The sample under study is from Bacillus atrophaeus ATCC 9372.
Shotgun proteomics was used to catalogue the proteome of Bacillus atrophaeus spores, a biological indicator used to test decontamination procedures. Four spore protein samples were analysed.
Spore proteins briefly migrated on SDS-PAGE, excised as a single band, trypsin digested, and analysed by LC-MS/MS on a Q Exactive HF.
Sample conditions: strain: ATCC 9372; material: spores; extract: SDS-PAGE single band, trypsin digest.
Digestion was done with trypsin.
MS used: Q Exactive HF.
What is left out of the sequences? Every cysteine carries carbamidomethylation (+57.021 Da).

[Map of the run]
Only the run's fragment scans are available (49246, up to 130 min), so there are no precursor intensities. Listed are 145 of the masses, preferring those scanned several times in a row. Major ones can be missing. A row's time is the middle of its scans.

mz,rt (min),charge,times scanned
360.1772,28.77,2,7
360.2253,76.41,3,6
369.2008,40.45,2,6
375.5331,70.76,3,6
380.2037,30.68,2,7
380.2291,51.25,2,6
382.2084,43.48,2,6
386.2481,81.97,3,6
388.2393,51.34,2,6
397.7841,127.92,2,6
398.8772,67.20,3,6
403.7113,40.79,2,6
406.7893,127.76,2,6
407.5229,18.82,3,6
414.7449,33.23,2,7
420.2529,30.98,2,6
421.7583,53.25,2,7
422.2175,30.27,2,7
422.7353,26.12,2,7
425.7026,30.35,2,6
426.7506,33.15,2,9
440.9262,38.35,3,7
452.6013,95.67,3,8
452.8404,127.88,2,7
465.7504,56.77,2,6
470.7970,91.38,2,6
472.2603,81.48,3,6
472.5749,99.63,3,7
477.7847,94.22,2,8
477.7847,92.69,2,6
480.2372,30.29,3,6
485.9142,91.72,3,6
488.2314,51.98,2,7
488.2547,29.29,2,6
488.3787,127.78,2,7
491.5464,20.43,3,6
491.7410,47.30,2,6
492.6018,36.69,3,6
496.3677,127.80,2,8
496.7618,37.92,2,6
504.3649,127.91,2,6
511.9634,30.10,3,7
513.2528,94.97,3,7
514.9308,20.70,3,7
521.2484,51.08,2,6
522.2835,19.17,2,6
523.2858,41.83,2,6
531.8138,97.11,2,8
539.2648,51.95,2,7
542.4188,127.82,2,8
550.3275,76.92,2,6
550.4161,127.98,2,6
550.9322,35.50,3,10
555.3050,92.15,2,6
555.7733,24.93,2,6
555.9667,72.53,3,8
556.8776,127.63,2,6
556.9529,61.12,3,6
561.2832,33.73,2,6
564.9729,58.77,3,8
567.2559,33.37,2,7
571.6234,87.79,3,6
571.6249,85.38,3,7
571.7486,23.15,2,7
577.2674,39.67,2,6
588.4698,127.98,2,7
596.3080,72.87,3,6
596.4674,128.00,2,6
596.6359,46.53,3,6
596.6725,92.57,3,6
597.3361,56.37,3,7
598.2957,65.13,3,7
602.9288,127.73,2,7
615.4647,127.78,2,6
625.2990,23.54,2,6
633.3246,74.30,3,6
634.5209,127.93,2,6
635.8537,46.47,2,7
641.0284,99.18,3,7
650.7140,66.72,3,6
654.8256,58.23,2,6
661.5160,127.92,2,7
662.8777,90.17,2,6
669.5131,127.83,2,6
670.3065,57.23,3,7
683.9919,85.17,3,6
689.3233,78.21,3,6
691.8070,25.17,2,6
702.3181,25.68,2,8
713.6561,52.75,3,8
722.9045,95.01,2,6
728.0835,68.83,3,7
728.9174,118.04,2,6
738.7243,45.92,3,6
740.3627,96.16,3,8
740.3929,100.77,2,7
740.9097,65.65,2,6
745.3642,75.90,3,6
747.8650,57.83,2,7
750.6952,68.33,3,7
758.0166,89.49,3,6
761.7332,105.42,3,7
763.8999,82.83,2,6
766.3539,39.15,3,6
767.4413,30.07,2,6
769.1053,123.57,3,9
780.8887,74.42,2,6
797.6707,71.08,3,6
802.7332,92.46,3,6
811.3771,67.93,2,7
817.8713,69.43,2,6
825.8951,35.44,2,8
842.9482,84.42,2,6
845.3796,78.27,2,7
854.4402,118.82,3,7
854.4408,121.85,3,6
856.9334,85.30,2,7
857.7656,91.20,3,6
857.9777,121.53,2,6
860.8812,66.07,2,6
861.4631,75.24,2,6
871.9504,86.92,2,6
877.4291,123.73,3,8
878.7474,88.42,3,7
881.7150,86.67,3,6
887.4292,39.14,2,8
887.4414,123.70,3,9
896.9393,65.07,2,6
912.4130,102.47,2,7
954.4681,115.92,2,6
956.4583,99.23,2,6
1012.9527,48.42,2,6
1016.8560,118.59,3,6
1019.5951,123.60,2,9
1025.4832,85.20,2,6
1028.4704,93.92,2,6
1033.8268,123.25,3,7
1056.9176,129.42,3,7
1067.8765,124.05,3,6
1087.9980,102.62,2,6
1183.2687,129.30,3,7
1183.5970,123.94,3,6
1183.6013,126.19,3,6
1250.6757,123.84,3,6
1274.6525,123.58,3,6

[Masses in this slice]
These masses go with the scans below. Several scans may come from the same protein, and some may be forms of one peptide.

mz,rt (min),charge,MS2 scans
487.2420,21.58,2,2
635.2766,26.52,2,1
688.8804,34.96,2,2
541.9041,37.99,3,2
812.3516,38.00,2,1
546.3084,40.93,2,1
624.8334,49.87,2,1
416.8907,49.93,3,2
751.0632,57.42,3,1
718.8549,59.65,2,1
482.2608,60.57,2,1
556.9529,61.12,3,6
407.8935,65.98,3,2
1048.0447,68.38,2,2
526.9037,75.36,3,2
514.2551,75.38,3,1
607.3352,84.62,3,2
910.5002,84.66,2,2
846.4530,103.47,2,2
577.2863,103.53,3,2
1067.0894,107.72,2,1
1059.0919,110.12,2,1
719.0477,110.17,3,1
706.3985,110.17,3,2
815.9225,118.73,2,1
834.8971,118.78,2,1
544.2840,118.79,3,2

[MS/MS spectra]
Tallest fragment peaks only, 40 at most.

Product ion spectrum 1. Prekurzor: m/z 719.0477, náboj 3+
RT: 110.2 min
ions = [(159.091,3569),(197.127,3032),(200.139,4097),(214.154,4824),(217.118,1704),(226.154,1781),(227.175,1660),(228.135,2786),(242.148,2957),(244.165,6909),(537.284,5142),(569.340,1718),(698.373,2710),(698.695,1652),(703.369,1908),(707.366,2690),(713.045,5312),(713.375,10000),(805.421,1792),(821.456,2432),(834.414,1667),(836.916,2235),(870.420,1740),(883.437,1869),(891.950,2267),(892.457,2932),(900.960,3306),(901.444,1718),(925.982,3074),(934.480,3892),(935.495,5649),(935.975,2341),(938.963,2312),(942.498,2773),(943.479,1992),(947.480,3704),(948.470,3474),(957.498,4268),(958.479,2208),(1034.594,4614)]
Assignment: not identified

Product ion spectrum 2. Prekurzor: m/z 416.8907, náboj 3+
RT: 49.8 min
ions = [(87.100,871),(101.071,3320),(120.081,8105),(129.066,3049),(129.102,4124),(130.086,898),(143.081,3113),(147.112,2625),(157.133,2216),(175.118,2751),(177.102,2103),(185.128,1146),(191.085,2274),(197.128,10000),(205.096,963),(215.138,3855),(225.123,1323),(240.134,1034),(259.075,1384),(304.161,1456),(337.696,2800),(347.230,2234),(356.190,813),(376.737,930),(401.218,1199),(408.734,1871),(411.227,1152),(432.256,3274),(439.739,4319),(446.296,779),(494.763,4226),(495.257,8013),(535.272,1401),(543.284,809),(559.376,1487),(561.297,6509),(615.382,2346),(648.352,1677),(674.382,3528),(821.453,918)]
Assignment: EIQGFIEKER 0.99
Protein: Germination protease (gpr, A0ABM5LZ34)
Annotation:
175.118	y1+
304.161	y2+
432.256	y3+
561.297	y4+
674.382	y5+
337.696	y5++
821.453	y6+
411.227	y6++
439.739	y7++
543.284	y4-H2O+
494.763	y8-H2O++
495.257	y8-NH3++
225.123	b2-H2O+
215.138	a2+
177.102	int(GF-CO)
205.096	int(GF)
101.071	imm. Q
120.081	imm. F

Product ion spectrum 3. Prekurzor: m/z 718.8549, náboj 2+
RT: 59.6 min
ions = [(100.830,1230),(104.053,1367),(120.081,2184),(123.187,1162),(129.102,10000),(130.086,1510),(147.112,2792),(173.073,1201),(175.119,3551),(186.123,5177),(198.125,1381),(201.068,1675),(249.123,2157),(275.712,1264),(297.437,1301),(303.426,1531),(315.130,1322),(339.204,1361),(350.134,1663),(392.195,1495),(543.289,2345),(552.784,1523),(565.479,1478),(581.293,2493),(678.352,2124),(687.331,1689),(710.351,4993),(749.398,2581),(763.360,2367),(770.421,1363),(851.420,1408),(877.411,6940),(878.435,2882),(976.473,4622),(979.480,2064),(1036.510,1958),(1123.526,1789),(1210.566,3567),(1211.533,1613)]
Assignment: unassigned

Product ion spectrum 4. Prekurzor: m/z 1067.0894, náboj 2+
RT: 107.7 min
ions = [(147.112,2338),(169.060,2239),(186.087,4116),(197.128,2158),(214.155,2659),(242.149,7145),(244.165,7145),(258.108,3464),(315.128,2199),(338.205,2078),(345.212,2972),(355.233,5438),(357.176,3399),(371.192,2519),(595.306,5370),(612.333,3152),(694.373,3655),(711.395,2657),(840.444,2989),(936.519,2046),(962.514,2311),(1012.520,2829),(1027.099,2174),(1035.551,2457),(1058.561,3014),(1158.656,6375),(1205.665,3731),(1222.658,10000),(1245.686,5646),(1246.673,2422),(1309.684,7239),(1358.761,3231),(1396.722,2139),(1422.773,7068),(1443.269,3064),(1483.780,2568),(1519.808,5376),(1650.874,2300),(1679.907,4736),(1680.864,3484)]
Assignment: QLIQEVLSPLGHNLM[Oxidation]VTPK 0.99
Protein: Germination protease (gpr, A0ABM5LZ34)
Annotation:
147.112	y1+
244.165	y2+
345.212	y3+
1012.520	y9+
1222.658	y11+
1309.684	y12+
1422.773	y13+
1650.874	y15+
242.149	b2+
355.233	b3+
612.333	b5+
711.395	b6+
1158.656	y11-CH4SO+
1245.686	y12-CH4SO+
338.205	b3-NH3+
595.306	b5-NH3+
694.373	b6-NH3+
214.155	a2+
258.108	int(QE)
357.176	int(QEV)
371.192	int(IQE)

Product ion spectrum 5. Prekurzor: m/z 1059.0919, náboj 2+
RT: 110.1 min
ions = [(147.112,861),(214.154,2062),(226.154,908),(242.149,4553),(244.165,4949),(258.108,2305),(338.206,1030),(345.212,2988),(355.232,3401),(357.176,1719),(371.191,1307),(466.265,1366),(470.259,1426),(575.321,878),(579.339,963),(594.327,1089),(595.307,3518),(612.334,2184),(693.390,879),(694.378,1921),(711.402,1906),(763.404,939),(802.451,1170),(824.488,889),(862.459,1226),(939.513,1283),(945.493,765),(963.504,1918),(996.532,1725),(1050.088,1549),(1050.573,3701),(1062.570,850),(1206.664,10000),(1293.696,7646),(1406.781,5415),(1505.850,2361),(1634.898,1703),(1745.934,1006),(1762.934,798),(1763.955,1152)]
Relative to scan 4, this peptide measures about 16.00 Da lighter. Shared peaks include scan 4's b2+, b3+, b5+, b6+, y1+, y2+ and y3+. Moved by the same mass: that scan's y9+ to 996.532, y11+ to 1206.664, y12+ to 1293.696, y13+ to 1406.781, y15+ to 1634.898.
Assignment: QLIQEVLSPLGHNLMVTPK 0.99
Protein: Germination protease (gpr, A0ABM5LZ34)
Annotation:
147.112	y1+
244.165	y2+
345.212	y3+
575.321	y5+
802.451	y7+
939.513	y8+
996.532	y9+
1206.664	y11+
1293.696	y12+
1406.781	y13+
1505.850	y14+
1634.898	y15+
1762.934	y16+
242.149	b2+
355.232	b3+
612.334	b5+
711.402	b6+
824.488	b7+
226.154	y2-H2O+
1745.934	y16-NH3+
338.206	b3-NH3+
466.265	b4-NH3+
594.327	b5-H2O+
595.307	b5-NH3+
693.390	b6-H2O+
694.378	b6-NH3+
214.154	a2+
1050.088	p-H2O++
1050.573	p-NH3++
258.108	int(QE)
357.176	int(QEV)
371.191	int(IQE)
470.259	int(IQEV)

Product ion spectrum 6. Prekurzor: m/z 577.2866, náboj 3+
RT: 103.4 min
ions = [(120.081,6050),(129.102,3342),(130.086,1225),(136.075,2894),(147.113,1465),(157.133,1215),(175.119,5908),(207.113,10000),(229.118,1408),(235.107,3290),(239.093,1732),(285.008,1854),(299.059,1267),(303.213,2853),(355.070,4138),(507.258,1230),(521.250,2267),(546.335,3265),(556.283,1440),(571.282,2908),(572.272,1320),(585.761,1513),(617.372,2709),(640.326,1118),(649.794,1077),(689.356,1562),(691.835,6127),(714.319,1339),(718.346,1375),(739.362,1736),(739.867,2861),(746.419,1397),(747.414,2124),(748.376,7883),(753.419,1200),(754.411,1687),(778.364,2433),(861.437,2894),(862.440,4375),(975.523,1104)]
Assignment: SFLGIVGSLEEQEKR, carrying a calcium ion in place of two protons (+37.947 Da) at an undetermined site 0.40; or other 0.60
Protein: Germination protease (gpr, A0ABM5LZ34), if the peptide is right
Annotation:
175.119	y1+
303.213	y2+
689.356	y5+
691.835	y12++
748.376	y13++
235.107	b2+
617.372	b6+
778.364	b14++
739.362	y13-H2O++
739.867	y13-NH3++
207.113	a2+
571.282	p-H2O+++
120.081	imm. F

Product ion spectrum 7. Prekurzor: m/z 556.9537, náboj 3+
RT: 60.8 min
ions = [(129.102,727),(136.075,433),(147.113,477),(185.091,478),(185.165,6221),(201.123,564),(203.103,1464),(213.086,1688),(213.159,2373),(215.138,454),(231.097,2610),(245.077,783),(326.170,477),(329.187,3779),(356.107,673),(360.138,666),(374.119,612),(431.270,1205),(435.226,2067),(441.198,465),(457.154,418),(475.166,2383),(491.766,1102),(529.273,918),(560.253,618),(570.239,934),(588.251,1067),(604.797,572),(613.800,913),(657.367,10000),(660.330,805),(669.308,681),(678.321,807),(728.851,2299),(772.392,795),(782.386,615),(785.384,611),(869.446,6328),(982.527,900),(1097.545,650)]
Assignment: VLTEEDLPDPEQRK 0.99
Protein: Germination protease (gpr, A0ABM5LZ34)
Annotation:
147.113	y1+
431.270	y3+
657.367	y5+
329.187	y5++
772.392	y6+
869.446	y7+
435.226	y7++
982.527	y8+
491.766	y8++
1097.545	y9+
613.800	y10++
678.321	y11++
728.851	y12++
785.384	y13++
213.159	b2+
129.102	y1-H2O+
604.797	y10-H2O++
669.308	b6-H2O+
782.386	b7-H2O+
185.165	a2+
185.091	int(PD-CO)
203.103	int(TE-CO)
213.086	int(PD)
215.138	int(LT)
231.097	int(TE)
245.077	int(ED)
326.170	int(DLP)
356.107	int(EED-H2O)
360.138	int(TEE)
374.119	int(EED)
441.198	int(DLPD)
475.166	int(TEED)

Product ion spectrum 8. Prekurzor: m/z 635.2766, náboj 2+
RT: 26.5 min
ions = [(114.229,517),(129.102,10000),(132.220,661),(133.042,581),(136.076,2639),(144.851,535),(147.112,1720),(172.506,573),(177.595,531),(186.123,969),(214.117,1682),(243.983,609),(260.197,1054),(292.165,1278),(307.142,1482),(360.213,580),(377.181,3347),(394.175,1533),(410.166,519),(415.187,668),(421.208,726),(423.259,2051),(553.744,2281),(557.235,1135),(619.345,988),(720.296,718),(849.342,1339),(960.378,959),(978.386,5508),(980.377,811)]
Assignment: YKEEYYSCK 0.99
Protein: Spore coat protein C (BATR1942_00610, A0ABM5LTD6)
Annotation:
147.112	y1+
307.142	y2+
394.175	y3+
557.235	y4+
720.296	y5+
849.342	y6+
978.386	y7+
553.744	y8++
292.165	b2+
421.208	b3+
129.102	y1-H2O+
960.378	y7-H2O+
133.042	imm. C(cam)
136.076	imm. Y

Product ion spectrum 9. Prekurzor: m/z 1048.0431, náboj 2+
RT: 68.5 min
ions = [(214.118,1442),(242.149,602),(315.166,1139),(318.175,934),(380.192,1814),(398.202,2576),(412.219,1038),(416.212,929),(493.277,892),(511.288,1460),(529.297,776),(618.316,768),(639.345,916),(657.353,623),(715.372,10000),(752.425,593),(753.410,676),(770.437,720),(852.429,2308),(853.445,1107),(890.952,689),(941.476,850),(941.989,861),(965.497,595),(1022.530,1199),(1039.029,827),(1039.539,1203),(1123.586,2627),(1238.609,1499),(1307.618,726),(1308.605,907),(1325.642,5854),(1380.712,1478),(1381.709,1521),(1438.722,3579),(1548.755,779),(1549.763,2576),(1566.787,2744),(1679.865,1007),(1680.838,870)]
Assignment: VNTTIQISDTGIHPGSGVGNK 0.99
Protein: Germination protease (gpr, A0ABM5LZ34)
Annotation:
318.175	y3+
618.316	y7+
715.372	y8+
852.429	y9+
965.497	y10+
1022.530	y11+
1123.586	y12+
1238.609	y13+
1325.642	y14+
1438.722	y15+
1566.787	y16+
1679.865	y17+
890.952	y18++
941.476	y19++
214.118	b2+
315.166	b3+
416.212	b4+
529.297	b5+
657.353	b6+
770.437	b7+
1380.712	b13+
1307.618	y14-H2O+
1308.605	y14-NH3+
1548.755	y16-H2O+
1549.763	y16-NH3+
398.202	b4-H2O+
511.288	b5-H2O+
639.345	b6-H2O+
752.425	b7-H2O+
753.410	b7-NH3+
1039.029	p-H2O++
1039.539	p-NH3++
242.149	int(IQ)
1381.709	b13+ M+1

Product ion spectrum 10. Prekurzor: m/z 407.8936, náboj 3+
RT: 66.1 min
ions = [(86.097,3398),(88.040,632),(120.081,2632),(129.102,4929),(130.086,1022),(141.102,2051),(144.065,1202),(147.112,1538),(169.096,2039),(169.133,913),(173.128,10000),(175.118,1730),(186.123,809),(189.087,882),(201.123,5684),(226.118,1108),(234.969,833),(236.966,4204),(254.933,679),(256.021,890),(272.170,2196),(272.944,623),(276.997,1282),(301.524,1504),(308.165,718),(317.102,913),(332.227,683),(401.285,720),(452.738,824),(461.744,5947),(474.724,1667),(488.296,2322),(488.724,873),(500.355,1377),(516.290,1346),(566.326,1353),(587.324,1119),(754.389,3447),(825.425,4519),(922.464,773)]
Assignment: SLVPAGMSFGKK 0.99
Protein: Germination protease (gpr, A0ABM5LZ34)
Annotation:
147.112	y1+
332.227	y3+
566.326	y5+
754.389	y7+
825.425	y8+
461.744	y9++
308.165	y9+++
201.123	b2+
129.102	y1-H2O+
130.086	y1-NH3+
452.738	y9-H2O++
173.128	a2+
141.102	int(PA-CO)
169.096	int(PA)
186.123	int(GK)
226.118	int(PAG)
86.097	imm. L/I
120.081	imm. F

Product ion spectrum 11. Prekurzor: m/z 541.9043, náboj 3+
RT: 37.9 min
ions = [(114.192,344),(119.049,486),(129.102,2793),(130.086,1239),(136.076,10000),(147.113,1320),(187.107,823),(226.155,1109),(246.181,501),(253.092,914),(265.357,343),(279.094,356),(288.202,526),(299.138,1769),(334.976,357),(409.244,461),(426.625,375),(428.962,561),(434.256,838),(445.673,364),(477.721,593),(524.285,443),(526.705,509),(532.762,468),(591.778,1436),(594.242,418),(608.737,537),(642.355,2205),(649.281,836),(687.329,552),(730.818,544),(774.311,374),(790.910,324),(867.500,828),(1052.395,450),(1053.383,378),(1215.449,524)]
Assignment: YYDHDKDYDYVK 0.99
Protein: Spore coat protein C (BATR1942_00610, A0ABM5LTD6)
Annotation:
147.113	y1+
246.181	y2+
409.244	y3+
687.329	y5+
591.778	y9++
649.281	y10++
730.818	y11++
1215.449	b9+
129.102	y1-H2O+
130.086	y1-NH3+
299.138	a2+
253.092	int(DH)
279.094	int(YD)
136.076	imm. Y

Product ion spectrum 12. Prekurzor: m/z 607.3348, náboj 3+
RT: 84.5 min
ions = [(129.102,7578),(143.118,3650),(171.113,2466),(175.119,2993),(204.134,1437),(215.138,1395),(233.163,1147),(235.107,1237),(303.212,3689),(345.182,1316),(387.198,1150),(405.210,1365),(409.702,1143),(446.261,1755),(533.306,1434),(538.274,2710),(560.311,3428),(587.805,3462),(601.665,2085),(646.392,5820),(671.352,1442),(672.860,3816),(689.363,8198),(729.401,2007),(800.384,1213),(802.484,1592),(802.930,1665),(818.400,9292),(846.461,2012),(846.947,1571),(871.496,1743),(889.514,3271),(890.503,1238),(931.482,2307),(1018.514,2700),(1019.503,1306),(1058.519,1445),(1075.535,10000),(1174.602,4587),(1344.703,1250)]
Assignment: KSFLGIVGSLEEQEKR 0.99
Protein: Germination protease (gpr, A0ABM5LZ34)
Annotation:
175.119	y1+
303.212	y2+
560.311	y4+
689.363	y5+
345.182	y5++
818.400	y6+
409.702	y6++
931.482	y7+
1018.514	y8+
1075.535	y9+
538.274	y9++
1174.602	y10+
587.805	y10++
1344.703	y12+
672.860	y12++
729.401	y13++
802.930	y14++
846.461	y15++
533.306	b5+
646.392	b6+
802.484	b8+
889.514	b9+
671.352	y5-H2O+
800.384	y6-H2O+
1058.519	y9-NH3+
871.496	b9-H2O+
601.665	p-NH3+++
143.118	int(LG-CO)
171.113	int(LG)
235.107	int(SF)
405.210	int(SFLG)

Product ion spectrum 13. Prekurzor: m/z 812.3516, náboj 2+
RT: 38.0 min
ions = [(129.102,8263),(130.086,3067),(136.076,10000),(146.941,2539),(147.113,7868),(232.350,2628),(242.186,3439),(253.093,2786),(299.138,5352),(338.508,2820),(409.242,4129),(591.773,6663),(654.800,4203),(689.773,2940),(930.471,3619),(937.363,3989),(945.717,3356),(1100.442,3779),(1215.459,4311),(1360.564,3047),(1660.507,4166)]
Same neutral mass as scan 11, in a different charge state and at about the same time. The peaks in common include scan 11's b9+, y1+, y3+ and y9++.
Assignment: YYDHDKDYDYVK 0.99
Protein: Spore coat protein C (BATR1942_00610, A0ABM5LTD6)
Annotation:
147.113	y1+
409.242	y3+
930.471	y7+
591.773	y9++
937.363	b7+
1100.442	b8+
1215.459	b9+
689.773	b10++
129.102	y1-H2O+
130.086	y1-NH3+
299.138	a2+
253.093	int(DH)
136.076	imm. Y

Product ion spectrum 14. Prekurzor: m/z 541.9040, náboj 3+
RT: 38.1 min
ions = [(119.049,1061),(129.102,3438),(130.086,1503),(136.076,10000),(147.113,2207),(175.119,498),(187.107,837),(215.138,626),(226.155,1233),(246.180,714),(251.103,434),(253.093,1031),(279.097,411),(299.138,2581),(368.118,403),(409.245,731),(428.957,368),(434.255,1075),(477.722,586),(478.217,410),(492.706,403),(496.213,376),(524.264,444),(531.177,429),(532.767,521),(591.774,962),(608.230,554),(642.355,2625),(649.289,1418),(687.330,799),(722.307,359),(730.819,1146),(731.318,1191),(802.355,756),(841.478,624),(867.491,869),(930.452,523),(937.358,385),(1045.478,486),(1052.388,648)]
Same precursor as scan 11 and at about the same time. Recurring here: scan 11's y1+, y2+, y3+, y5+, y9++, y10++ and y11++.
Assignment: YYDHDKDYDYVK 0.99
Protein: Spore coat protein C (BATR1942_00610, A0ABM5LTD6)
Annotation:
147.113	y1+
246.180	y2+
409.245	y3+
524.264	y4+
687.330	y5+
802.355	y6+
930.452	y7+
1045.478	y8+
591.774	y9++
649.289	y10++
730.819	y11++
937.358	b7+
608.230	b9++
129.102	y1-H2O+
130.086	y1-NH3+
722.307	y11-NH3++
299.138	a2+
251.103	int(YD-CO)
253.093	int(DH)
279.097	int(YD)
368.118	int(DHD)
496.213	int(DHDK)
531.177	int(YDHD)
136.076	imm. Y
731.318	y11++ M+1

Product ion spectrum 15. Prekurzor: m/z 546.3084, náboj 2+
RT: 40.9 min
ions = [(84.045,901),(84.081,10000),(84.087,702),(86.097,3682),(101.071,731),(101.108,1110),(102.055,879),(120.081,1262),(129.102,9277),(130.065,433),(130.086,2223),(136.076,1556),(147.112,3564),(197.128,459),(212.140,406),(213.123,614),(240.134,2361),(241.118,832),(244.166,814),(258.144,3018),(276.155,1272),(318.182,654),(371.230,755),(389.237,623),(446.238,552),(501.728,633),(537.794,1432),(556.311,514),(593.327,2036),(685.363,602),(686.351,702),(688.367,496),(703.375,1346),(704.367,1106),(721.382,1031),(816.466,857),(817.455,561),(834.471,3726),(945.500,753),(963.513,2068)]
Assignment: KEIQGFIEK 0.99
Protein: Germination protease (gpr, A0ABM5LZ34)
Annotation:
147.112	y1+
276.155	y2+
389.237	y3+
593.327	y5+
721.382	y6+
834.471	y7+
963.513	y8+
258.144	b2+
371.230	b3+
556.311	b5+
703.375	b6+
816.466	b7+
945.500	b8+
129.102	y1-H2O+
130.086	y1-NH3+
704.367	y6-NH3+
240.134	b2-H2O+
241.118	b2-NH3+
685.363	b6-H2O+
686.351	b6-NH3+
101.108	a1+
537.794	p-NH3++
318.182	int(GFI)
446.238	int(IQGF)
84.045	imm. E-H2O
84.081	imm. K-NH3
86.097	imm. L/I
101.071	imm. Q
102.055	imm. E
120.081	imm. F

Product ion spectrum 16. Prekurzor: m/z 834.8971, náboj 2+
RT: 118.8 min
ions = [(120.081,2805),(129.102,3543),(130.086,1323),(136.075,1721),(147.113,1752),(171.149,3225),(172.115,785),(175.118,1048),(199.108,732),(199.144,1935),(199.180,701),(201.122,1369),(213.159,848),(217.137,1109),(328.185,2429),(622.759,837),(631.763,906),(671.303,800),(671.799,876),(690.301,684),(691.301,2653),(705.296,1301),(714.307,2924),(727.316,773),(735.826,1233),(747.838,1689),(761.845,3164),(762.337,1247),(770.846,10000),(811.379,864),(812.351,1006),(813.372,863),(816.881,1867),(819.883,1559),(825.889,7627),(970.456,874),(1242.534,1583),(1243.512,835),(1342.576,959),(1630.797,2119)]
Assignment: VVEVFAEEFSSFLK and a calcium ion in place of two protons (+37.947 Da), position not fixed by the fragments 0.40; or other 0.60
Protein: Germination protease (gpr, A0ABM5LZ34), if the peptide is right
Annotation:
147.113	y1+
1242.534	y10+
671.303	y11++
735.826	y12++
199.144	b2+
328.185	b3+
812.351	b7+
129.102	y1-H2O+
130.086	y1-NH3+
727.316	y12-NH3++
171.149	a2+
825.889	p-H2O++
120.081	imm. F
671.799	y11++ M+1

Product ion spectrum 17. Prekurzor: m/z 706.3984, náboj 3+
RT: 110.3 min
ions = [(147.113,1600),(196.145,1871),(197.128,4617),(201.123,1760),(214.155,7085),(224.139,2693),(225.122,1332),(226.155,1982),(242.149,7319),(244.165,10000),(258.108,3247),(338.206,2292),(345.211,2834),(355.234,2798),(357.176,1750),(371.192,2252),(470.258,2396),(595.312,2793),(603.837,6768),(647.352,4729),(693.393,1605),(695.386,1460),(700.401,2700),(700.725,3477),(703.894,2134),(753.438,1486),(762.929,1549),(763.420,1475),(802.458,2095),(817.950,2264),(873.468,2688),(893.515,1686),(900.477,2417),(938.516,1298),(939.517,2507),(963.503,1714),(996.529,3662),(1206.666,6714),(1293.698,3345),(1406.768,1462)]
Same neutral mass as scan 5, at another charge and at about the same time. The peaks in common include that scan's b2+, b3+, y1+, y2+, y3+, y9+, y11+ and y12+.
Assignment: QLIQEVLSPLGHNLMVTPK 0.99
Protein: Germination protease (gpr, A0ABM5LZ34)
Annotation:
147.113	y1+
244.165	y2+
345.211	y3+
470.258	y8++
996.529	y9+
1206.666	y11+
603.837	y11++
1293.698	y12+
647.352	y12++
703.894	y13++
817.950	y15++
938.516	y17++
242.149	b2+
355.234	b3+
226.155	y2-H2O+
695.386	y13-NH3++
873.468	y16-NH3++
224.139	b2-H2O+
225.122	b2-NH3+
338.206	b3-NH3+
595.312	b5-NH3+
693.393	b6-H2O+
893.515	b8-H2O+
762.929	b14-H2O++
763.420	b14-NH3++
214.155	a2+
700.401	p-H2O+++
700.725	p-NH3+++
201.123	int(LS)
258.108	int(QE)
357.176	int(QEV)
371.192	int(IQE)

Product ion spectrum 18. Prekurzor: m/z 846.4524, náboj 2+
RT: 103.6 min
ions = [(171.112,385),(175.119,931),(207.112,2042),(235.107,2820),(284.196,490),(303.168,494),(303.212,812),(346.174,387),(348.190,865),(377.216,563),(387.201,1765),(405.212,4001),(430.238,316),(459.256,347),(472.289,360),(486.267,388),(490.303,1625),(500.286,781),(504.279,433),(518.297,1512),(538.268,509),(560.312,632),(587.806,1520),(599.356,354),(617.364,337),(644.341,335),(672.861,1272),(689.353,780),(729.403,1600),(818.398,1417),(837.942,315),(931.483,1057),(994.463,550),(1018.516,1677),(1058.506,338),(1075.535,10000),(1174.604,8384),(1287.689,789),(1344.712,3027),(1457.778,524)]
Relative to scan 12, this peptide measures about 128.09 Da lighter. Shared peaks include scan 12's y8+, y9+, y9++, y10+, y10++, y12+, y12++ and y13++. Shifted by that mass: scan 12's b5+ to 405.212 (b4+ here), b6+ to 518.297 (b5+ here).
Assignment: SFLGIVGSLEEQEKR 0.99
Protein: Germination protease (gpr, A0ABM5LZ34)
Annotation:
175.119	y1+
303.212	y2+
560.312	y4+
689.353	y5+
818.398	y6+
931.483	y7+
1018.516	y8+
1075.535	y9+
538.268	y9++
1174.604	y10+
587.806	y10++
1287.689	y11+
644.341	y11++
1344.712	y12+
672.861	y12++
729.403	y13++
235.107	b2+
348.190	b3+
405.212	b4+
518.297	b5+
617.364	b6+
1058.506	y9-NH3+
387.201	b4-H2O+
500.286	b5-H2O+
599.356	b6-H2O+
207.112	a2+
377.216	a4+
490.303	a5+
837.942	p-NH3++
171.112	int(LG)
284.196	int(LGI)

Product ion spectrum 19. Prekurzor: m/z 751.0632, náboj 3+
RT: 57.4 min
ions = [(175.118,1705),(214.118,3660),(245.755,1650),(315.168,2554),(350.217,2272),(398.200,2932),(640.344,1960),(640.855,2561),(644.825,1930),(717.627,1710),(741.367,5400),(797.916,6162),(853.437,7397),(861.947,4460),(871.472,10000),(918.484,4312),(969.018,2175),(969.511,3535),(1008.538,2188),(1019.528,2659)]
Relative to scan 9, the neutral mass is about 156.10 Da heavier. The peaks in common include scan 9's b2+ and b3+. Moved by the same mass, divided by the ion's charge: scan 9's y8+ to 871.472 (y9+ here), y9+ to 1008.538 (y10+ here), y18++ to 969.018 (y19++ here), y19++ to 1019.528 (y20++ here).
Assignment: VNTTIQISDTGIHPGSGVGNKR 0.90
Protein: Germination protease (gpr, A0ABM5LZ34)
Annotation:
175.118	y1+
871.472	y9+
1008.538	y10+
640.344	y13++
741.367	y15++
797.916	y16++
861.947	y17++
918.484	y18++
969.018	y19++
1019.528	y20++
214.118	b2+
315.168	b3+
853.437	y17-NH3++
398.200	b4-H2O+
969.511	y19++ M+1

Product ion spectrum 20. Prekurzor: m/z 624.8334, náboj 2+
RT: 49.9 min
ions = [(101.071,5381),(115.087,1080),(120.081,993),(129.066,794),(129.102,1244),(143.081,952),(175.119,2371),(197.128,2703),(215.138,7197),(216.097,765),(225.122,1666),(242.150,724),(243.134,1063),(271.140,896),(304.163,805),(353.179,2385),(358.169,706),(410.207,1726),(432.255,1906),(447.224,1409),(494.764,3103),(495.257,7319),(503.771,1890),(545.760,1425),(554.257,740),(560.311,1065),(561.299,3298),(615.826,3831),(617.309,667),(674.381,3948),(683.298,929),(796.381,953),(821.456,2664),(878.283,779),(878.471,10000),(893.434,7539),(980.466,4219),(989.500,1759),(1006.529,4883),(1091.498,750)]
Same neutral mass as scan 2, at another charge and at about the same time. Shared peaks include that scan's y1+, y2+, y3+, y4+, y5+ and y6+.
Assignment: EIQGFIEKER 0.99
Protein: Germination protease (gpr, A0ABM5LZ34)
Annotation:
175.119	y1+
304.163	y2+
432.255	y3+
561.299	y4+
674.381	y5+
821.456	y6+
878.471	y7+
1006.529	y8+
503.771	y8++
560.311	y9++
243.134	b2+
989.500	y8-NH3+
494.764	y8-H2O++
495.257	y8-NH3++
225.122	b2-H2O+
353.179	b3-H2O+
410.207	b4-H2O+
215.138	a2+
615.826	p-H2O++
242.150	int(IQ)
447.224	int(GFIE)
101.071	imm. Q
120.081	imm. F
Further peaks fit a co-eluting peptide: AAQSPLEESYR (2+), giving b2+ 143.081, b3+ 271.140, y4+ 554.257, y5+ 683.298, y6+ 796.381, y7+ 893.434, y8+ 980.466

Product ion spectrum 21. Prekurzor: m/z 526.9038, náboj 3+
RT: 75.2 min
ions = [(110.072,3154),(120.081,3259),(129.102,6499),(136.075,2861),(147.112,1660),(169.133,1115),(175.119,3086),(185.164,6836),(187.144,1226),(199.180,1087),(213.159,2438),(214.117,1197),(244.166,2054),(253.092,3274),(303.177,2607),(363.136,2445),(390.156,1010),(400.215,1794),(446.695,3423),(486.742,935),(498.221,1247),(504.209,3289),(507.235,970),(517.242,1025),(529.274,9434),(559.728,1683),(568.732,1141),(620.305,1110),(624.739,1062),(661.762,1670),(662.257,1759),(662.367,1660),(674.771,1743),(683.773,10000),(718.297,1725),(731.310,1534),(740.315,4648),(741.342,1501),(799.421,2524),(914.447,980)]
Against scan 7, this peptide measures about 90.15 Da lighter. Shared peaks include that scan's b2+. Moved by the same mass, divided by the ion's charge: scan 7's y7++ to 390.156 (y6++ here), y8++ to 446.695 (y7++ here), y10++ to 568.732 (y9++ here), y12++ to 683.773 (y11++ here), y13++ to 740.315 (y12++ here).
Assignment: VLTEEDLPDPEQR with a calcium ion in place of two protons (+37.947 Da) (unlocalised) 0.90
Protein: Germination protease (gpr, A0ABM5LZ34)
Annotation:
175.119	y1+
303.177	y2+
529.274	y4+
390.156	y6++
446.695	y7++
504.209	y8++
568.732	y9++
683.773	y11++
740.315	y12++
213.159	b2+
559.728	y9-H2O++
624.739	y10-NH3++
674.771	y11-H2O++
731.310	y12-H2O++
185.164	a2+

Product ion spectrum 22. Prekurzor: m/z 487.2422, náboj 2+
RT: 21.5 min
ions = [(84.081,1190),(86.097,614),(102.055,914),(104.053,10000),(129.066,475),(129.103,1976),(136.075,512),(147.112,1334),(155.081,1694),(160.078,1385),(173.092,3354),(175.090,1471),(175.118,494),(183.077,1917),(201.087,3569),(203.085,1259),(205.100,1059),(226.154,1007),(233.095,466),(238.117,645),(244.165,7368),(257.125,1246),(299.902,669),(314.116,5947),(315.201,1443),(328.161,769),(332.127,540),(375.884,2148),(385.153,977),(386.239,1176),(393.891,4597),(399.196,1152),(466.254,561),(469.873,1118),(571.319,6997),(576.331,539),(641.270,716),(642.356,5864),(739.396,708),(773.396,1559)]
Assignment: EAMAGQAAPK 0.99
Protein: Germination protease (gpr, A0ABM5LZ34)
Annotation:
147.112	y1+
244.165	y2+
315.201	y3+
386.239	y4+
571.319	y6+
642.356	y7+
773.396	y8+
201.087	b2+
332.127	b3+
129.103	y1-H2O+
226.154	y2-H2O+
183.077	b2-H2O+
314.116	b3-H2O+
385.153	b4-H2O+
641.270	b7-H2O+
102.055	a1+
173.092	a2+
129.066	int(AG)
175.090	int(AM-CO)
203.085	int(AM)
257.125	int(AGQ)
328.161	int(AGQA)
84.081	imm. K-NH3
104.053	imm. M

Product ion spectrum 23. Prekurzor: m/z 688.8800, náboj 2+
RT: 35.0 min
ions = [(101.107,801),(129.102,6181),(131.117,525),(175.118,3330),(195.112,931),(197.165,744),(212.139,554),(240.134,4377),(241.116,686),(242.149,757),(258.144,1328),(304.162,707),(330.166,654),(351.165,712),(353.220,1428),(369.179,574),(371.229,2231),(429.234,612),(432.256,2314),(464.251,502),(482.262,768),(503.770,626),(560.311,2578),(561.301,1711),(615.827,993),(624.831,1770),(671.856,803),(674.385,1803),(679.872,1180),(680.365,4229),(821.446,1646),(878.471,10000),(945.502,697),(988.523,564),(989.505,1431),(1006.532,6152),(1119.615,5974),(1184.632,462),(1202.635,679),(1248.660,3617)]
Relative to scan 20, the neutral mass is about 128.09 Da heavier. Shared peaks include that scan's y3+, y4+, y5+, y6+, y7+, y8+, y8++ and y9++. Shifted by that mass: that scan's b2+ to 371.229 (b3+ here).
Assignment: KEIQGFIEKER 0.99
Protein: Germination protease (gpr, A0ABM5LZ34)
Annotation:
175.118	y1+
304.162	y2+
432.256	y3+
561.301	y4+
674.385	y5+
821.446	y6+
878.471	y7+
1006.532	y8+
503.770	y8++
1119.615	y9+
560.311	y9++
1248.660	y10+
624.831	y10++
258.144	b2+
371.229	b3+
945.502	b8+
1202.635	b10+
988.523	y8-H2O+
989.505	y8-NH3+
615.827	y10-H2O++
240.134	b2-H2O+
241.116	b2-NH3+
353.220	b3-H2O+
482.262	b4-NH3+
464.251	b8-H2O++
1184.632	b10-H2O+
101.107	a1+
679.872	p-H2O++
680.365	p-NH3++
242.149	int(IQ)

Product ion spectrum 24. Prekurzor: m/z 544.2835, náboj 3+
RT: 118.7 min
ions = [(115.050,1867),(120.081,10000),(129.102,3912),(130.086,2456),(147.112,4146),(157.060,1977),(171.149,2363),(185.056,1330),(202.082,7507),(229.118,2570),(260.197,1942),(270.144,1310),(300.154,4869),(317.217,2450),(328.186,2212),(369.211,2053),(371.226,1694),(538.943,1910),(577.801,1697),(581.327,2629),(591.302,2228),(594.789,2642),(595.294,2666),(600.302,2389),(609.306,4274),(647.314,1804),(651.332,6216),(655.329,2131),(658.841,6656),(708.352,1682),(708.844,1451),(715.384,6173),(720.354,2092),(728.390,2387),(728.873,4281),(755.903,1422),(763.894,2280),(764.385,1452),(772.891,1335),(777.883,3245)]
Assignment: VVEVFAEEFSSFLK 0.90
Protein: Germination protease (gpr, A0ABM5LZ34)
Annotation:
147.112	y1+
260.197	y2+
581.327	y5+
728.390	y6+
328.186	b3+
129.102	y1-H2O+
130.086	y1-NH3+
171.149	a2+
120.081	imm. F

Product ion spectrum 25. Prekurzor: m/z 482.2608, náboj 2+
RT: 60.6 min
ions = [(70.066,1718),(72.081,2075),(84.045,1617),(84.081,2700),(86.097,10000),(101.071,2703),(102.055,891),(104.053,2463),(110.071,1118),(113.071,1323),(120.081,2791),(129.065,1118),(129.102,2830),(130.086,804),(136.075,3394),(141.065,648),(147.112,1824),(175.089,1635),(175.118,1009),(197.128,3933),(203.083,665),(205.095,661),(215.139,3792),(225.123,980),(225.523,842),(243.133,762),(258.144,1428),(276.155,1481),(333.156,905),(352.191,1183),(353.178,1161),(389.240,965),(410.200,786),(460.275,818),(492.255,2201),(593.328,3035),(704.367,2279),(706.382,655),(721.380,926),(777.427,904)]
Relative to scan 15, the neutral mass is about 128.10 Da lighter. Shared peaks include that scan's y1+, y2+, y3+, y5+ and y6+. Shifted by that mass: that scan's b3+ to 243.133 (b2+ here).
Assignment: EIQGFIEK 0.99
Protein: Germination protease (gpr, A0ABM5LZ34)
Annotation:
147.112	y1+
276.155	y2+
389.240	y3+
593.328	y5+
721.380	y6+
243.133	b2+
129.102	y1-H2O+
130.086	y1-NH3+
258.144	y2-H2O+
704.367	y6-NH3+
352.191	y6-H2O++
225.123	b2-H2O+
353.178	b3-H2O+
410.200	b4-H2O+
102.055	a1+
215.139	a2+
205.095	int(GF)
333.156	int(QGF)
84.045	imm. E-H2O
84.081	imm. K-NH3
86.097	imm. L/I
101.071	imm. Q
120.081	imm. F

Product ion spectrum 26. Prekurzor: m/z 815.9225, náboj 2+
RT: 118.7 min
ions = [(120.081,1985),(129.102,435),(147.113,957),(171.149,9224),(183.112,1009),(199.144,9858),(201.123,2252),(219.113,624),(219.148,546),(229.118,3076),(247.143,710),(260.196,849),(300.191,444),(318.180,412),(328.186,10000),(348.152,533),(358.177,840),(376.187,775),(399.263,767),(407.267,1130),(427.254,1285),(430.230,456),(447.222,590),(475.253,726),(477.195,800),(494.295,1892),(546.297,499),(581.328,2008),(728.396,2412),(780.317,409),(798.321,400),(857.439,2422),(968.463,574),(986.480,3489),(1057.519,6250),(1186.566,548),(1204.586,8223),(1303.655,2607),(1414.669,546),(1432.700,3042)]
Same neutral mass as scan 24, in a different charge state and at about the same time. Shared peaks include scan 24's b3+, y1+, y2+, y5+ and y6+.
Assignment: VVEVFAEEFSSFLK 0.99
Protein: Germination protease (gpr, A0ABM5LZ34)
Annotation:
147.113	y1+
260.196	y2+
407.267	y3+
494.295	y4+
581.328	y5+
728.396	y6+
857.439	y7+
986.480	y8+
1057.519	y9+
1204.586	y10+
1303.655	y11+
1432.700	y12+
199.144	b2+
328.186	b3+
427.254	b4+
129.102	y1-H2O+
968.463	y8-H2O+
1186.566	y10-H2O+
171.149	a2+
300.191	a3+
201.123	int(VE-CO)
219.113	int(FA)
219.148	int(VF-CO)
229.118	int(VE)
247.143	int(VF)
318.180	int(VFA)
348.152	int(FAE)
358.177	int(EVF-H2O)
376.187	int(EVF)
447.222	int(EVFA)
475.253	int(VEVF)
477.195	int(FAEE)
120.081	imm. F

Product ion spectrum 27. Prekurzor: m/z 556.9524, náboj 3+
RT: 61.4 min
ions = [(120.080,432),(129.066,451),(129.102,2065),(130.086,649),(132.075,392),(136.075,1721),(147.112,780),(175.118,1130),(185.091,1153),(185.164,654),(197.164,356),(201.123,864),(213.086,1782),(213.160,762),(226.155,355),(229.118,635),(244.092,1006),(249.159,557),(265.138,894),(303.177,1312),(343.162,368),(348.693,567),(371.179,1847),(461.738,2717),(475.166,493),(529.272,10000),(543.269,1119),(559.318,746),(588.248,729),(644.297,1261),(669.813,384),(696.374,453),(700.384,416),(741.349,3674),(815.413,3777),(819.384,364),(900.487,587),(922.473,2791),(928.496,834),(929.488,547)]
Relative to scan 21, the neutral mass is about 90.15 Da heavier. Recurring here: scan 21's y1+, y2+ and y4+.
Assignment: KVLTEEDLPDPEQR 0.99
Protein: Germination protease (gpr, A0ABM5LZ34)
Annotation:
175.118	y1+
303.177	y2+
529.272	y4+
265.138	y4++
644.297	y5+
741.349	y6+
371.179	y6++
700.384	b6+
815.413	b7+
928.496	b8+
185.091	int(PD-CO)
185.164	int(VL-CO)
201.123	int(DL-CO)
213.086	int(PD)
213.160	int(VL)
229.118	int(DL)
475.166	int(TEED)

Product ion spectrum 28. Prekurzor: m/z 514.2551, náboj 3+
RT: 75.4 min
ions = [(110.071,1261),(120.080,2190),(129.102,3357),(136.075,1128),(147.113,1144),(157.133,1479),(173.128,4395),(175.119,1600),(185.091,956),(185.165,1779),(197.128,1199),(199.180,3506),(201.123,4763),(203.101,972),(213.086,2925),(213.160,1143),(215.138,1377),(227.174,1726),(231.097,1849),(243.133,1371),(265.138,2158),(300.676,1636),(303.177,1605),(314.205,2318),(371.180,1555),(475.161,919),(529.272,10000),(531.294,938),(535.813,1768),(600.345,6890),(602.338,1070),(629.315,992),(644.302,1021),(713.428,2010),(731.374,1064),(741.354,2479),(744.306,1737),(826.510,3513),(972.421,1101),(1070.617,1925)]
Compared with scan 21, the neutral mass is about 37.95 Da lighter. Recurring here: that scan's b2+, y1+, y2+ and y4+. Moved by the same mass, divided by the ion's charge: scan 21's y6++ to 371.180.
Assignment: VLTEEDLPDPEQR 0.99
Protein: Germination protease (gpr, A0ABM5LZ34)
Annotation:
175.119	y1+
303.177	y2+
529.272	y4+
265.138	y4++
644.302	y5+
741.354	y6+
371.180	y6++
213.160	b2+
314.205	b3+
185.165	a2+

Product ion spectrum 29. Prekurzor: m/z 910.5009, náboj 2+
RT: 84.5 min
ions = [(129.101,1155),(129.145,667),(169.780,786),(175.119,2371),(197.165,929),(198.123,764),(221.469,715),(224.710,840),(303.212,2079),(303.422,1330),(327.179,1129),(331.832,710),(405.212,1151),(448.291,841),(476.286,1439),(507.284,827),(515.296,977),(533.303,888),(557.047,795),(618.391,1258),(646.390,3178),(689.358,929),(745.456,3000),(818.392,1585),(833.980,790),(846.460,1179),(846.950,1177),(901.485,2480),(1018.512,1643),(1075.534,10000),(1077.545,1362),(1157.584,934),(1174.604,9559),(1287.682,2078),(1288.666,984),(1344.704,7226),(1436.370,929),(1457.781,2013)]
Same neutral mass as scan 12, in a different charge state and at about the same time. Shared peaks include scan 12's y2+, y5+, y6+, y8+, y9+, y10+, y12+ and y15++.
Assignment: KSFLGIVGSLEEQEKR 0.99
Protein: Germination protease (gpr, A0ABM5LZ34)
Annotation:
175.119	y1+
303.212	y2+
689.358	y5+
818.392	y6+
1018.512	y8+
1075.534	y9+
1174.604	y10+
1287.682	y11+
1344.704	y12+
1457.781	y13+
846.460	y15++
476.286	b4+
533.303	b5+
646.390	b6+
745.456	b7+
1157.584	y10-NH3+
198.123	b2-H2O+
515.296	b5-H2O+
448.291	a4+
618.391	a6+
901.485	p-H2O++
405.212	int(SFLG)

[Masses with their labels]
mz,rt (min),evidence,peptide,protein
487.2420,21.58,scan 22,EAMAGQAAPK,gpr
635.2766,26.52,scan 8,YKEEYYSCK,Spore coat protein C (A0ABM5LTD6)
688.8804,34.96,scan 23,KEIQGFIEKER,gpr
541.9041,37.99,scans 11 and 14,YYDHDKDYDYVK,Spore coat protein C (A0ABM5LTD6)
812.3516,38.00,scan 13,YYDHDKDYDYVK,Spore coat protein C (A0ABM5LTD6)
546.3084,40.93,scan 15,KEIQGFIEK,gpr
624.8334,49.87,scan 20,EIQGFIEKER,gpr
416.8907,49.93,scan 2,EIQGFIEKER,gpr
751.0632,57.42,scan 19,VNTTIQISDTGIHPGSGVGNKR,gpr
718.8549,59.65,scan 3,unlabelled,-
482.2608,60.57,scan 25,EIQGFIEK,gpr
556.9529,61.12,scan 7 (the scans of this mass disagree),VLTEEDLPDPEQRK,gpr
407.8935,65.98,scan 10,SLVPAGMSFGKK,gpr
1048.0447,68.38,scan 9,VNTTIQISDTGIHPGSGVGNK,gpr
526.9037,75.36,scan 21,VLTEEDLPDPEQR + a calcium ion in place of two protons (+37.947 Da) (site open),gpr
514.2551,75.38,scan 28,VLTEEDLPDPEQR,gpr
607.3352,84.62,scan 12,KSFLGIVGSLEEQEKR,gpr
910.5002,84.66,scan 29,KSFLGIVGSLEEQEKR,gpr
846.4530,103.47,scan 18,SFLGIVGSLEEQEKR,gpr
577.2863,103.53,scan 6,"SFLGIVGSLEEQEKR plus a calcium ion in place of two protons (+37.947 Da), site not determined (only a guess)","gpr, if the peptide is right"
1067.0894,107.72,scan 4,QLIQEVLSPLGHNLM[Oxidation]VTPK,gpr
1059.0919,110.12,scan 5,QLIQEVLSPLGHNLMVTPK,gpr
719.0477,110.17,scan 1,unlabelled,-
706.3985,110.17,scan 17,QLIQEVLSPLGHNLMVTPK,gpr
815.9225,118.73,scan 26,VVEVFAEEFSSFLK,gpr
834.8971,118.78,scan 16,VVEVFAEEFSSFLK with a calcium ion in place of two protons (+37.947 Da) (unlocalised) (only a guess),"gpr, if the peptide is right"
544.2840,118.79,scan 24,VVEVFAEEFSSFLK,gpr

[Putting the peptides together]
- Scans 2, 4, 5, 7, 9, 10, 12, 15, 17, 18, 19, 20, 21, 22, 23, 24, 25, 26, 27, 28 and 29: 15 peptides of Germination protease (gpr, A0ABM5LZ34). These scans cover residues 23-43, 89-102, 201-222 and 272-332 of its 367 residues. Scans 6 and 16 may belong here too.
- Scans 8, 11, 13 and 14: 2 peptides of Spore coat protein C (BATR1942_00610, A0ABM5LTD6). These scans cover residues 7-15 and 40-51 of its 60 residues.